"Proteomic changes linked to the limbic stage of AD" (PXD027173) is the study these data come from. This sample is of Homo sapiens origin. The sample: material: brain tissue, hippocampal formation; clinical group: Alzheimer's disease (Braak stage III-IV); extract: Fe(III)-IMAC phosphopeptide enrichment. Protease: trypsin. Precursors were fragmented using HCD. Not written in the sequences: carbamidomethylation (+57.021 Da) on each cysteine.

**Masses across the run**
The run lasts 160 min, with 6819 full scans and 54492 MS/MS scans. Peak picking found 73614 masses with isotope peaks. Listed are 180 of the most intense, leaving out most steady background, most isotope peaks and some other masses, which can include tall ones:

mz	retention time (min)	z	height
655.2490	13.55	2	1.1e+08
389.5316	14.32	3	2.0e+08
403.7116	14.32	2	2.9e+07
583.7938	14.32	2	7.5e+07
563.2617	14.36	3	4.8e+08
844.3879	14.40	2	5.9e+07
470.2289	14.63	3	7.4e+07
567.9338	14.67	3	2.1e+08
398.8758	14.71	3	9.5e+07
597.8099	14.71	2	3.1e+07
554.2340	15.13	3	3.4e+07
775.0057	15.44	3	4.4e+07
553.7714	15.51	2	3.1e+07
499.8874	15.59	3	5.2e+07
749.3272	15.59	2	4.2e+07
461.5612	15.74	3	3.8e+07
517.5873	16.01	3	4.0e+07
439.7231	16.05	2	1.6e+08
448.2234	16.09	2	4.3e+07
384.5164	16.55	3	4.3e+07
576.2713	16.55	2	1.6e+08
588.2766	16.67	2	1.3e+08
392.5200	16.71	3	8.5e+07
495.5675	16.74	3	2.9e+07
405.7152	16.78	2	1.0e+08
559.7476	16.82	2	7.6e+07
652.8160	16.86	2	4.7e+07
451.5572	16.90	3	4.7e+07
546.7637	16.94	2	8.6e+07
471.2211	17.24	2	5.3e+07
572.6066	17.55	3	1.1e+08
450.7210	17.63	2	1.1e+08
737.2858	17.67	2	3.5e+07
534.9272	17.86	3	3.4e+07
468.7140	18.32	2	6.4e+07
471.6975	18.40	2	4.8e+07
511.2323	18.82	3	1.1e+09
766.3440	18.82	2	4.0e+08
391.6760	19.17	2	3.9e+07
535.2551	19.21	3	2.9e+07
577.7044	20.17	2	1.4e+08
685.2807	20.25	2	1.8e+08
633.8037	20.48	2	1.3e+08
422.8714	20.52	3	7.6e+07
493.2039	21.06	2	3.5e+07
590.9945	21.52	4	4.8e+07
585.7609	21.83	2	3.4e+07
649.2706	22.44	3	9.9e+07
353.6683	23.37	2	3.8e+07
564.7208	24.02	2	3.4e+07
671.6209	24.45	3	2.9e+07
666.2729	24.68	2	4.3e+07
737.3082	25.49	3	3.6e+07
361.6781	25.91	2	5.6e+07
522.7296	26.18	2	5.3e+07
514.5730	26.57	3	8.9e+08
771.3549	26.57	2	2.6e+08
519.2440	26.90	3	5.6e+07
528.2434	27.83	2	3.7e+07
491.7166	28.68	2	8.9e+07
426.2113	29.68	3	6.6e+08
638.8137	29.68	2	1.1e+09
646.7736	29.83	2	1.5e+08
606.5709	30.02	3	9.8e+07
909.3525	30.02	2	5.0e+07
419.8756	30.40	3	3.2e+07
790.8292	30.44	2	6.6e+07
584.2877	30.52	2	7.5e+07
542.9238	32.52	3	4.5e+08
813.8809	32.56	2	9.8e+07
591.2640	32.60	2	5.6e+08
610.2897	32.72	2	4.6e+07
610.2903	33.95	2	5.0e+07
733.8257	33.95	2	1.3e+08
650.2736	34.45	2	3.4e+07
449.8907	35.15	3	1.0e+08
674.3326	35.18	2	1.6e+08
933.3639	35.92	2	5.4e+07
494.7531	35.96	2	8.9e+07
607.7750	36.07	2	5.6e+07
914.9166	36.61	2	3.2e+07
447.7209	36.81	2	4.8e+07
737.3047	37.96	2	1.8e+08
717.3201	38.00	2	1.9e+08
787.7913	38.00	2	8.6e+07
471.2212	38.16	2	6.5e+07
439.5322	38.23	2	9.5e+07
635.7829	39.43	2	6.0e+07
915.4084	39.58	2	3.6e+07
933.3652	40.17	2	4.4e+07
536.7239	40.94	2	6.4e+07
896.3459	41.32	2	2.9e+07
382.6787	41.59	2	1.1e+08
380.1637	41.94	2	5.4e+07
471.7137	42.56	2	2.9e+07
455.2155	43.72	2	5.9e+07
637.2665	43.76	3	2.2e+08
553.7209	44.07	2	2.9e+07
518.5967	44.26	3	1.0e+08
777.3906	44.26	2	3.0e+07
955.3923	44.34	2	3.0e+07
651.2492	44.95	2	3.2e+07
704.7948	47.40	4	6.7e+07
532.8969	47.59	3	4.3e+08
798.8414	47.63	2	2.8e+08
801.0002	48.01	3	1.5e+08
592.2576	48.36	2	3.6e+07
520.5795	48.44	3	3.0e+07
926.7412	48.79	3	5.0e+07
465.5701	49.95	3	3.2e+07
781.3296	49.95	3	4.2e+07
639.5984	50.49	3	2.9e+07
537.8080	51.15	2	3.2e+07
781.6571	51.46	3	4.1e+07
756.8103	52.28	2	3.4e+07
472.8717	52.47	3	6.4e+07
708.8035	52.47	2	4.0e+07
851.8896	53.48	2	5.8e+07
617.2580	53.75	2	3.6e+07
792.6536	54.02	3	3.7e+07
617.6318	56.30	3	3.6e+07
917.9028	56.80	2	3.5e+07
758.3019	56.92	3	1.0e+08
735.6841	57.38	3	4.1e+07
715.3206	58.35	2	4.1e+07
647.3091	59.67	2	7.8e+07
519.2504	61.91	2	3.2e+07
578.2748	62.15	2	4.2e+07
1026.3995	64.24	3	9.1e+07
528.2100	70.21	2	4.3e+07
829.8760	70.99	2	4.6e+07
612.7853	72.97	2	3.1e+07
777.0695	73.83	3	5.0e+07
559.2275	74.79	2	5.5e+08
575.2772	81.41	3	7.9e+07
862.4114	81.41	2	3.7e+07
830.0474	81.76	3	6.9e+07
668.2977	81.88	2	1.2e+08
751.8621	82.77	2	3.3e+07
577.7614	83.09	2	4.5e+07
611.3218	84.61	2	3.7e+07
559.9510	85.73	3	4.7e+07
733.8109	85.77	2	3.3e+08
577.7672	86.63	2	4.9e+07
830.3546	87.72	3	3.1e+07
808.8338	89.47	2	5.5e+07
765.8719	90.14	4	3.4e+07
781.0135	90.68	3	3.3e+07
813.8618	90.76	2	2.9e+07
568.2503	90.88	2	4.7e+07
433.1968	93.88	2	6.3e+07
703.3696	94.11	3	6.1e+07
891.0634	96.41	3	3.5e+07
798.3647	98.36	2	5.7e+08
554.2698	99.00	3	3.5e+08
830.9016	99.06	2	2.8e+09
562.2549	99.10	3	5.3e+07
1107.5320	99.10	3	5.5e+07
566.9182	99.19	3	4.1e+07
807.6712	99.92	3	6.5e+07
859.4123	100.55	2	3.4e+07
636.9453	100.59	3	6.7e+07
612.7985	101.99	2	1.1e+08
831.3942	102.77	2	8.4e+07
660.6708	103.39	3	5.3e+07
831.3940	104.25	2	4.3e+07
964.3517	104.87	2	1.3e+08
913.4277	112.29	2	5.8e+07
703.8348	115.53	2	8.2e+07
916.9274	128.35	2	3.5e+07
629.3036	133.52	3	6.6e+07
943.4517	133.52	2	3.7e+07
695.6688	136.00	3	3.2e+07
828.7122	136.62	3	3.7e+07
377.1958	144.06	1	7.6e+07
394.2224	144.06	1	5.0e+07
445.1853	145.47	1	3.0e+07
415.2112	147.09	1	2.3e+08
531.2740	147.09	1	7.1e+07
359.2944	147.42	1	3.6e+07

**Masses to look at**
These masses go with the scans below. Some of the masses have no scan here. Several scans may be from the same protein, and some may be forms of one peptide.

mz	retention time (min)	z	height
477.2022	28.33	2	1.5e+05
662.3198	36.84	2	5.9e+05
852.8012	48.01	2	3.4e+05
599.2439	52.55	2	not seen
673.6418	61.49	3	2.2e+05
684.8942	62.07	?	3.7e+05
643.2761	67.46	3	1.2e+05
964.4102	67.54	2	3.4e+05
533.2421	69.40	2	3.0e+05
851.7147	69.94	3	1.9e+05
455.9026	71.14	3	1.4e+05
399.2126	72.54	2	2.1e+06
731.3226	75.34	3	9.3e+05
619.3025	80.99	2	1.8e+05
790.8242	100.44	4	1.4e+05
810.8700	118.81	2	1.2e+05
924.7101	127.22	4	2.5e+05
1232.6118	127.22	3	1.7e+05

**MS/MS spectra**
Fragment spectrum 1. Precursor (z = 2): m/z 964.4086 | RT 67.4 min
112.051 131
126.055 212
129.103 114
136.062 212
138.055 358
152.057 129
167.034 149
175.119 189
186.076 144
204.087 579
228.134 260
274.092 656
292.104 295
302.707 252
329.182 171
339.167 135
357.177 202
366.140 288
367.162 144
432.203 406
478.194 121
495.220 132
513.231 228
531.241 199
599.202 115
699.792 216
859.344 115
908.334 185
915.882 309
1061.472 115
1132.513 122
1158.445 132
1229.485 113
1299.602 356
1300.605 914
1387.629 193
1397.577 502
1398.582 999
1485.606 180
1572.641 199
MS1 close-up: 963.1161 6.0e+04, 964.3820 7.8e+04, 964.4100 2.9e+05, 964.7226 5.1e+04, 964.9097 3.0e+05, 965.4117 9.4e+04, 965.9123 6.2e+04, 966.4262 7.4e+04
Candidate peptides:
* AGVESSPAADTTELS[Phospho]PCR (confidence 90%)
Ion assignments: 175.119 -> y1, 228.134 -> b3, 329.182 -> a4, 339.167 -> b4-H2O, 357.177 -> b4, 432.203 -> y3, 513.231 -> b6-H2O, 531.241 -> b6, 599.202 -> y4, 1158.445 -> y9, 1229.485 -> y10, 1299.602 -> y12-H3PO4, 1397.577 -> y12

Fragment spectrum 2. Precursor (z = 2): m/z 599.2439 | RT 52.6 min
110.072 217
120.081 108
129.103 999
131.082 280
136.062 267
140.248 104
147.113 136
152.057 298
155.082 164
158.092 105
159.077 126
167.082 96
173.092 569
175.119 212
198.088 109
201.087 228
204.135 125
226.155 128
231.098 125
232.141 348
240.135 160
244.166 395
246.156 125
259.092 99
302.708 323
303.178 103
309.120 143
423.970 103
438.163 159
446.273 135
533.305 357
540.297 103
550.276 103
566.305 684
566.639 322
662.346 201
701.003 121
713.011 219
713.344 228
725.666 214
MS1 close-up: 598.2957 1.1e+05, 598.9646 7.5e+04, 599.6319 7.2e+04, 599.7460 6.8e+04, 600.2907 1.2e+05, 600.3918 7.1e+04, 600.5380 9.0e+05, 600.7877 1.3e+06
Candidate peptides:
* [Gln->pyro-Glu]-QNT[Phospho]EESTIGR (confidence 99%)
Ion assignments: 158.092 -> y1-NH3, 175.119 -> y1, 198.088 -> a2, 232.141 -> y2, 309.120 -> b3-H3PO4, 438.163 -> b4-H3PO4, 446.273 -> y4, 533.305 -> y5, 662.346 -> y6

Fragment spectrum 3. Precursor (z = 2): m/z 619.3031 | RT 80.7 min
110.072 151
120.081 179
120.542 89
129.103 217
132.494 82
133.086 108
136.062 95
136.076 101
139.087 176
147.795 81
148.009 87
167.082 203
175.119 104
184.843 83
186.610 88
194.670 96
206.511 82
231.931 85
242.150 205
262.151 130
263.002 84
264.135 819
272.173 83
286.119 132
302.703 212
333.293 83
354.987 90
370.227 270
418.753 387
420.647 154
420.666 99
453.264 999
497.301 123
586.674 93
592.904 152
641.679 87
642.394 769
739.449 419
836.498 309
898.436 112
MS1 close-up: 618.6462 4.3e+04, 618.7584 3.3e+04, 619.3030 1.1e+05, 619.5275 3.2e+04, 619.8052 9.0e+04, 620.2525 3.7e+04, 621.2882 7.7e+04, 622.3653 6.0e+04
Candidate peptides:
* FSS[Phospho]PPPLAVSR (confidence 90%)
* FS[Phospho]SPPPLAVSR (confidence 5%)
These differ only in where the modification sits.
Ion assignments (best match): 120.081 -> imm F, 175.119 -> y1, 262.151 -> y2, 370.227 -> y7²⁺, 418.753 -> y8²⁺, 453.264 -> y9-H3PO4²⁺, 642.394 -> y6, 739.449 -> y7, 836.498 -> y8

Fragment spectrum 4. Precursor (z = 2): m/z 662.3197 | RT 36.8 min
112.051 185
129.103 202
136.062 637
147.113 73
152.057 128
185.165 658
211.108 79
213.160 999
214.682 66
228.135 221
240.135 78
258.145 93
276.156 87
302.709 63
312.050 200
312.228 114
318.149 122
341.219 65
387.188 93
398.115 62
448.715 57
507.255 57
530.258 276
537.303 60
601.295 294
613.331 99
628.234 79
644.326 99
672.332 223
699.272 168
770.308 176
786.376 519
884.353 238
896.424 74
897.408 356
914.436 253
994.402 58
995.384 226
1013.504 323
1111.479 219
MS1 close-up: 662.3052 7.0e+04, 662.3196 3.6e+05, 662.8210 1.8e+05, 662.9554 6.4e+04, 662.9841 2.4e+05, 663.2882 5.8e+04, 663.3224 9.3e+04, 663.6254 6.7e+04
Candidate peptides:
* VLVQNAAGS[Phospho]QEK (confidence 99%)
Ion assignments: 129.103 -> y1-H2O, 147.113 -> y1, 185.165 -> a2, 213.160 -> b2, 228.135 -> int(VQ), 258.145 -> y2-H2O, 276.156 -> y2, 312.228 -> b3, 341.219 -> int(LVQ), 387.188 -> y3-NH3, 507.255 -> y10-H3PO4²⁺, 530.258 -> y5-H3PO4, 537.303 -> b5-NH3, 601.295 -> y6-H3PO4, 613.331 -> precursor-H3PO4²⁺, 628.234 -> y5, 672.332 -> y7-H3PO4, 699.272 -> y6, 770.308 -> y7, 786.376 -> y8-H3PO4, 884.353 -> y8, 914.436 -> y9-H3PO4, 994.402 -> y9-H2O, 995.384 -> y9-NH3, 1013.504 -> y10-H3PO4, 1111.479 -> y10

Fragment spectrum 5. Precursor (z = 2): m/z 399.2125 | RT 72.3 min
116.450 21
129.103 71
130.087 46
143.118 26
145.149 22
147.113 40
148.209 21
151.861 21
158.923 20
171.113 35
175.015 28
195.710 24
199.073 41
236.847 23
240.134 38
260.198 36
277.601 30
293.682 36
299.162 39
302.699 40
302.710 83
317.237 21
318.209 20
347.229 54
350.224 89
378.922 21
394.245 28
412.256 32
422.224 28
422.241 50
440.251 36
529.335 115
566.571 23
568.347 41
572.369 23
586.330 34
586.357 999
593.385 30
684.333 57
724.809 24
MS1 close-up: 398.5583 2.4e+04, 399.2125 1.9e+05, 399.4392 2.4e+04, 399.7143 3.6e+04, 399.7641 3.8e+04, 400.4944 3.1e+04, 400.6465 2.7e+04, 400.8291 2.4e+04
Candidate peptides:
* LGS[Phospho]LSLK (confidence 95%)
Ion assignments: 129.103 -> y1-H2O, 130.087 -> y1-NH3, 143.118 -> a2, 147.113 -> y1, 171.113 -> b2, 240.134 -> b3-H3PO4, 260.198 -> y2, 293.682 -> y6-H3PO4²⁺, 347.229 -> y3, 350.224 -> precursor-H3PO4²⁺, 440.251 -> b5-H3PO4, 529.335 -> y5-H3PO4, 586.357 -> y6-H3PO4, 684.333 -> y6

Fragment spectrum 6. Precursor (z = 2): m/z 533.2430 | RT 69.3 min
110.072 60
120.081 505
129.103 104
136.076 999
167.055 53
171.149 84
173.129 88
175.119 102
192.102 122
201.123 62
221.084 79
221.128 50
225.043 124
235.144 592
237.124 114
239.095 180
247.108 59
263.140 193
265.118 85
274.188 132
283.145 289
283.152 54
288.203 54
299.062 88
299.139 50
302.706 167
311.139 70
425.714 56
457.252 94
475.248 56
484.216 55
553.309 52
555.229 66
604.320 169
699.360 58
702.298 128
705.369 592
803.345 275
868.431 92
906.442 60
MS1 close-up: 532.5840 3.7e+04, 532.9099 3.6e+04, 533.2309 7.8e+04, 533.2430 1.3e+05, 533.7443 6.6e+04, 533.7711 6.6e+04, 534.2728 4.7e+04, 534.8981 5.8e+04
Candidate peptides:
* VYTFNS[Phospho]VR (confidence 99%)
Ion assignments: 120.081 -> imm F, 136.076 -> imm Y, 175.119 -> y1, 235.144 -> a2, 237.124 -> int(YT-CO), 247.108 -> int(YT-H2O), 263.140 -> b2, 265.118 -> int(YT), 274.188 -> y2, 457.252 -> y4-H3PO4, 555.229 -> y4, 604.320 -> y5-H3PO4, 702.298 -> y5, 705.369 -> y6-H3PO4, 803.345 -> y6, 868.431 -> y7-H3PO4

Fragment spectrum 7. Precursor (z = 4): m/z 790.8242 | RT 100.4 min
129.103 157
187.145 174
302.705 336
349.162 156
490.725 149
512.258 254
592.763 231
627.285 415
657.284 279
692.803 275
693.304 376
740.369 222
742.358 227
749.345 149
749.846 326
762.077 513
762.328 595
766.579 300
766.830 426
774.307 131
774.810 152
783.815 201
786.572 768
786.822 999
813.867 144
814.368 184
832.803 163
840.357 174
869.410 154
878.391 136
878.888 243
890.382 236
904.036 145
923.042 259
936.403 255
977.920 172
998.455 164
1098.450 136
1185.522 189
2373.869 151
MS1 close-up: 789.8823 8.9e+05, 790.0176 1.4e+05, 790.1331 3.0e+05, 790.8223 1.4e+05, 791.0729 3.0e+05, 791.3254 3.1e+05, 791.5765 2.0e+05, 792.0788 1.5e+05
Candidate peptides:
* EAGHGPGKDEMT[Phospho]DEELAEGEEEIDHAER (confidence 90%)
Ion assignments: 349.162 -> int(GHGP), 490.725 -> y8-H2O²⁺, 512.258 -> y4, 592.763 -> y10²⁺, 627.285 -> y5, 657.284 -> y11²⁺, 692.803 -> y12²⁺, 693.304 -> y12²⁺ isotope, 740.369 -> y6, 749.345 -> y13²⁺, 786.572 -> precursor-NH3⁴⁺, 786.822 -> precursor-NH3⁴⁺ isotope, 813.867 -> y14²⁺, 814.368 -> y14²⁺ isotope, 869.410 -> y7, 878.391 -> y15²⁺, 878.888 -> y15²⁺ isotope, 998.455 -> y8

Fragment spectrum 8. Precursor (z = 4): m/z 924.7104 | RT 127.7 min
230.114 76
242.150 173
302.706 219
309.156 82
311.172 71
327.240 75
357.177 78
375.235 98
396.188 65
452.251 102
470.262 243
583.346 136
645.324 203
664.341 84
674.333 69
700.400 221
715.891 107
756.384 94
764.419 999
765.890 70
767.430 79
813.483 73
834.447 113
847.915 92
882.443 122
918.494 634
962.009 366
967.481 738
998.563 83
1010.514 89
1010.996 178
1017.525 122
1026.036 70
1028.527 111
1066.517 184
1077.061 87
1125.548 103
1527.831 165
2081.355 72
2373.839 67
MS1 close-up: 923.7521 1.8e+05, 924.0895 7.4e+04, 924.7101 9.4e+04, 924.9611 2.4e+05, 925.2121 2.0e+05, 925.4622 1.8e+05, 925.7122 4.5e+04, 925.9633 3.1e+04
Candidate peptides:
* IGALDLTTSSSPTTTTQSPAAS[Phospho]PPPHTGQIPLDLSR (confidence 90%)
Ion assignments: 230.114 -> int(TQ), 242.150 -> b3, 357.177 -> int(GALD), 375.235 -> y3, 452.251 -> b5-H2O, 470.262 -> b5, 583.346 -> b6, 645.324 -> y18³⁺, 674.333 -> y19³⁺, 700.400 -> y6, 715.891 -> y13²⁺, 764.419 -> y14²⁺, 767.430 -> b8-H2O, 813.483 -> y7, 834.447 -> y16-H3PO4²⁺, 847.915 -> y15²⁺, 918.494 -> y18-H3PO4²⁺, 962.009 -> y19-H3PO4²⁺, 967.481 -> y18²⁺, 998.563 -> y9, 1010.996 -> y19²⁺, 1026.036 -> y20-H3PO4²⁺, 1028.527 -> b11-H2O, 1066.517 -> y20-NH3²⁺, 1125.548 -> y21²⁺, 1527.831 -> y14

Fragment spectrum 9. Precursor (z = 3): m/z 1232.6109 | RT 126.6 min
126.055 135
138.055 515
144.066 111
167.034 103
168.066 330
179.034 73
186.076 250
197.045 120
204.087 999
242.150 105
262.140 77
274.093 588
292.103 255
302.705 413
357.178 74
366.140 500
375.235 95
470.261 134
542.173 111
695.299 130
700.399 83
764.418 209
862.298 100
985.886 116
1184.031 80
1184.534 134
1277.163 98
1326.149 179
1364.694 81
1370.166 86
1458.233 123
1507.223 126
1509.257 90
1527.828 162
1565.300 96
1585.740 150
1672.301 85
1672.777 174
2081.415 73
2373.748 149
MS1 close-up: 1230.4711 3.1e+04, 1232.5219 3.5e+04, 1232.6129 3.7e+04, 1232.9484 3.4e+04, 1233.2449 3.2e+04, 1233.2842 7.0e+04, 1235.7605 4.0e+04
Candidate peptides:
* IGALDLTTSSSPTTTTQSPAAS[Phospho]PPPHTGQIPLDLSR (confidence 25%)
* IGALDLTTSSSPTTTTQS[Phospho]PAASPPPHTGQIPLDLSR (confidence 10%)
* IGALDLTTSSS[Phospho]PTTTTQSPAASPPPHTGQIPLDLSR (confidence 10%)
These differ only in where the modification sits.
Ion assignments (best match): 242.150 -> b3, 375.235 -> y3, 470.261 -> b5, 700.399 -> y6, 764.418 -> y14²⁺, 1527.828 -> y14

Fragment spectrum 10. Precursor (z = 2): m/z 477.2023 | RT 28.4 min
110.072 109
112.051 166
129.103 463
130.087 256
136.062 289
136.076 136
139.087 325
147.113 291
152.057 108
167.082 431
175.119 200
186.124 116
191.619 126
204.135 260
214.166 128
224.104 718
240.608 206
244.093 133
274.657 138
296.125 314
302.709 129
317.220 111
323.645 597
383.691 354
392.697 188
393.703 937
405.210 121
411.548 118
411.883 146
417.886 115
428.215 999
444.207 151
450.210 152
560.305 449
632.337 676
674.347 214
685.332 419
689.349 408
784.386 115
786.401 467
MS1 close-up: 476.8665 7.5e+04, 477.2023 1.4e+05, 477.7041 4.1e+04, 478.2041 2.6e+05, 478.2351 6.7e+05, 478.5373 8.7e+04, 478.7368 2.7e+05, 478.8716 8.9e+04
Candidate peptides:
* S[Phospho]PEDQLGK (confidence 99%)
Ion assignments: 129.103 -> y1-H2O, 130.087 -> y1-NH3, 147.113 -> y1, 167.082 -> b2-H3PO4, 186.124 -> y2-H2O, 204.135 -> y2, 244.093 -> int(DQ), 296.125 -> b3-H3PO4, 317.220 -> y3, 393.703 -> y7²⁺, 428.215 -> precursor-H3PO4²⁺, 560.305 -> y5, 689.349 -> y6, 786.401 -> y7

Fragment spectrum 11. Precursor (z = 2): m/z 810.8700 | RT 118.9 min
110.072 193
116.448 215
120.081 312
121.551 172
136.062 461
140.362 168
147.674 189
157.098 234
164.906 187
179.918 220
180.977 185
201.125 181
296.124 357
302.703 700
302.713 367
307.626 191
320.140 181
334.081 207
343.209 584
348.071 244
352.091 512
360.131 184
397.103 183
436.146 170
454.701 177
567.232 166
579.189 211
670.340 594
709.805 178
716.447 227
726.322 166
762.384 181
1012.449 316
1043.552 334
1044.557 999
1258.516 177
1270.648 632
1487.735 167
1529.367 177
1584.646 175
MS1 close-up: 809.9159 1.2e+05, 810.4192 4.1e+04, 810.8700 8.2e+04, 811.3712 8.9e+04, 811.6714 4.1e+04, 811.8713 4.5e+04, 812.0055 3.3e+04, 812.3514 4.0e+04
Candidate peptides:
* PSS[Phospho]PEPDDLFLPAR (confidence 35%)
* PS[Phospho]SPEPDDLFLPAR (confidence 10%)
These differ only in where the modification sits.
Ion assignments (best match): 120.081 -> imm F, 157.098 -> a2, 334.081 -> b3-H2O, 343.209 -> y3, 352.091 -> b3, 716.447 -> y6, 1043.552 -> y9

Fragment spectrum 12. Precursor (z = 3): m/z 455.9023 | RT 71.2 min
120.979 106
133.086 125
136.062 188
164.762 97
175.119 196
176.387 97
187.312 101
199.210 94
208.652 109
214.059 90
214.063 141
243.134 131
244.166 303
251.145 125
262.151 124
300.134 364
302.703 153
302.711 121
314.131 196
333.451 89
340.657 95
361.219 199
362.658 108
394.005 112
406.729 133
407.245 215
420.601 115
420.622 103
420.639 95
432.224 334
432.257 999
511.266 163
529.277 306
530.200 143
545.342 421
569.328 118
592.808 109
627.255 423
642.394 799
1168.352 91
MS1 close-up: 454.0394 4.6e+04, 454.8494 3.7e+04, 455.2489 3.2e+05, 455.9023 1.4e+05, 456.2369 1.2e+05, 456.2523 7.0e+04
Relative to scan 3, this peptide measures about 128.09 Da heavier. Shared peaks include that scan's y1, y2 and y6.
Candidate peptides:
* KFSS[Phospho]PPPLAVSR (confidence 65%)
* KFS[Phospho]SPPPLAVSR (confidence 30%)
These differ only in where the modification sits.
Ion assignments (best match): 175.119 -> y1, 262.151 -> y2, 314.131 -> b5²⁺, 361.219 -> y3, 362.658 -> b6²⁺, 432.224 -> b4-H3PO4, 432.257 -> y4, 529.277 -> b5-H3PO4, 530.200 -> b4, 545.342 -> y5, 627.255 -> b5, 642.394 -> y6

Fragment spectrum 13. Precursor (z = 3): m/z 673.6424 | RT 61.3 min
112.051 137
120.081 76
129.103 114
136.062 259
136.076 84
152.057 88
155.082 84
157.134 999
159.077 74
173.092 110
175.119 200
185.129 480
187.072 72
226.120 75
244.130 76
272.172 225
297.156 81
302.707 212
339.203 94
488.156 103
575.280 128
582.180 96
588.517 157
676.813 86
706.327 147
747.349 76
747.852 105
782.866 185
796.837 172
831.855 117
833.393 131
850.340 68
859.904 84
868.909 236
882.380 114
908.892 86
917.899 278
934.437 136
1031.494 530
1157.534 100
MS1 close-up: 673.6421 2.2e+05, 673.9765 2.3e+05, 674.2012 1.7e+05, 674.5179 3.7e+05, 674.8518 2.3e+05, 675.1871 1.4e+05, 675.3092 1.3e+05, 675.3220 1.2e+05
Candidate peptides:
* AIATAAAGHGS[Phospho]PPGFNNTER (confidence 90%)
Ion assignments: 120.081 -> imm F, 155.082 -> int(PG), 157.134 -> a2, 173.092 -> int(AT), 175.119 -> y1, 185.129 -> b2, 226.120 -> int(ATA-H2O), 244.130 -> int(ATA), 339.203 -> b4-H2O, 747.349 -> y15-H3PO4²⁺, 747.852 -> y15-H3PO4²⁺ isotope, 782.866 -> y16-H3PO4²⁺, 831.855 -> y16²⁺, 833.393 -> y17-H3PO4²⁺, 868.909 -> y18-H3PO4²⁺, 882.380 -> y17²⁺, 908.892 -> y18-H2O²⁺, 917.899 -> y18²⁺, 934.437 -> y8, 1031.494 -> y9, 1157.534 -> y11-H3PO4

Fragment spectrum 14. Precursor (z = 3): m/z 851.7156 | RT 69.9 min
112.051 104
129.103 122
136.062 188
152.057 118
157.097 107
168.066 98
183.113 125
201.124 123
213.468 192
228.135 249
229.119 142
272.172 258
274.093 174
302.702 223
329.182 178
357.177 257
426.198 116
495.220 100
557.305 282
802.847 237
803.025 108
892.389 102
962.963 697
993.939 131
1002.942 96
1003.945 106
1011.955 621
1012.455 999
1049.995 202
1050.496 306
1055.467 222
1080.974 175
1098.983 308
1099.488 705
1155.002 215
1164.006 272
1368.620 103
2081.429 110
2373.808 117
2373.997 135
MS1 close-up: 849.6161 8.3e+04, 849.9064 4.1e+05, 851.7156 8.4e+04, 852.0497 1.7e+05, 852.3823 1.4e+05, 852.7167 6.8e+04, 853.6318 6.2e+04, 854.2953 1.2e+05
Candidate peptides:
* AGVESSPAADTTELSPCRS[Phospho]PSTPR (confidence 50%)
* AGVESSPAADTTELS[Phospho]PCRSPSTPR (confidence 35%)
These differ only in where the modification sits.
Ion assignments (best match): 228.135 -> b3, 272.172 -> y2, 329.182 -> a4, 357.177 -> b4, 426.198 -> b5-H2O, 557.305 -> y5, 892.389 -> y15²⁺, 962.963 -> y18-H3PO4²⁺, 1002.942 -> y18-H2O²⁺, 1011.955 -> y18²⁺, 1012.455 -> y18²⁺ isotope, 1049.995 -> y20-H3PO4²⁺, 1050.496 -> y20-H3PO4²⁺ isotope, 1055.467 -> y19²⁺, 1098.983 -> y20²⁺, 1099.488 -> y20²⁺ isotope, 1155.002 -> y21-NH3²⁺

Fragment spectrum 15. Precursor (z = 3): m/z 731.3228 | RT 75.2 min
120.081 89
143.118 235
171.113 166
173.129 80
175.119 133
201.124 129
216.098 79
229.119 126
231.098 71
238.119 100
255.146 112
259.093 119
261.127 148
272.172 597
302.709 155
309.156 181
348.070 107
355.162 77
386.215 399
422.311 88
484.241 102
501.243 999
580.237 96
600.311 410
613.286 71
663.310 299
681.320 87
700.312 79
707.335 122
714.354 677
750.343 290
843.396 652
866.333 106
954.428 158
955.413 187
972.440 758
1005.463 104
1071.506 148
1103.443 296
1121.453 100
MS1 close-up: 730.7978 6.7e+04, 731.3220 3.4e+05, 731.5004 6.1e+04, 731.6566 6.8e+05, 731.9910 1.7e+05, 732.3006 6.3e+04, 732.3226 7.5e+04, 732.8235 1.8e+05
Candidate peptides:
* GLSS[Phospho]PEQSPGTVEENVDNPR (confidence 75%)
* GLS[Phospho]SPEQSPGTVEENVDNPR (confidence 20%)
* GLSSPEQS[Phospho]PGTVEENVDNPR (confidence 5%)
These differ only in where the modification sits.
Ion assignments (best match): 143.118 -> a2, 171.113 -> b2, 173.129 -> int(LS-CO), 175.119 -> y1, 201.124 -> int(LS), 216.098 -> int(QS), 229.119 -> int(VE), 231.098 -> int(EE-CO), 255.146 -> y2-NH3, 259.093 -> int(EE), 272.172 -> y2, 355.162 -> int(PEQ), 386.215 -> y3, 484.241 -> int(PGTVE), 501.243 -> y4, 600.311 -> y5, 613.286 -> int(PGTVEE), 681.320 -> b7-H3PO4, 707.335 -> y13²⁺, 714.354 -> y6, 843.396 -> y7, 866.333 -> b8, 954.428 -> y8-H2O, 955.413 -> y8-NH3, 972.440 -> y8, 1071.506 -> y9, 1103.443 -> b11-H2O, 1121.453 -> b11

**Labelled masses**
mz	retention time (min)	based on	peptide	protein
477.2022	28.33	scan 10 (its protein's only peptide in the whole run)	S[Phospho]PEDQLGK	TASOR (rests on one peptide)
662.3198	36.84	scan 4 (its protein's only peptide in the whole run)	VLVQNAAGS[Phospho]QEK	TLN1 (rests on one peptide)
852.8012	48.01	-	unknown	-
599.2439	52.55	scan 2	[Gln->pyro-Glu]-QNT[Phospho]EESTIGR	SLC39A10
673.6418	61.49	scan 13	AIATAAAGHGS[Phospho]PPGFNNTER	RASGRF2
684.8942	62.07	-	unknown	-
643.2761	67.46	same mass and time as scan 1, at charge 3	AGVESSPAADTTELS[Phospho]PCR	RASGRF2
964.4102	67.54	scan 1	AGVESSPAADTTELS[Phospho]PCR	RASGRF2
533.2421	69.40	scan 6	VYTFNS[Phospho]VR	ATP2B2 (or a close relative)
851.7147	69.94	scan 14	AGVESSPAADTTELSPCRS[Phospho]PSTPR (site uncertain)	RASGRF2
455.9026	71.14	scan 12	KFSS[Phospho]PPPLAVSR (site uncertain)	RASGRF2
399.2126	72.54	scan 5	LGS[Phospho]LSLK	RASGRF2 (or a close relative)
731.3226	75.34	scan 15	GLSS[Phospho]PEQSPGTVEENVDNPR (site uncertain)	RASGRF2
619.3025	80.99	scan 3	FSS[Phospho]PPPLAVSR (site uncertain)	RASGRF2
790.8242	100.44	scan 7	EAGHGPGKDEMT[Phospho]DEELAEGEEEIDHAER	a variant or close relative of ATP2B2
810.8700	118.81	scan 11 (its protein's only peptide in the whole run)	PSS[Phospho]PEPDDLFLPAR (only a guess)	OLIG2, if the peptide is right (rests on one peptide)
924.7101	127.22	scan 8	IGALDLTTSSSPTTTTQSPAAS[Phospho]PPPHTGQIPLDLSR	RASGRF2
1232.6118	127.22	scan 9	IGALDLTTSSSPTTTTQSPAAS[Phospho]PPPHTGQIPLDLSR (only a guess)	RASGRF2, if the peptide is right

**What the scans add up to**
- Scans 1, 3, 5, 8, 12, 13, 14 and 15: 8 peptides of Ras-specific guanine nucleotide-releasing factor 2 (RASGRF2, O14827). These scans cover residues 482-488, 724-735, 755-810, 834-857 and 883-902 of its 1237 residues. 1 of the peptides could also come from a close relative. Scan 9 may belong here too.
- Scans 6 and 7: 2 peptides of Plasma membrane calcium-transporting ATPase 2 (ATP2B2, Q01814) or of its close relatives.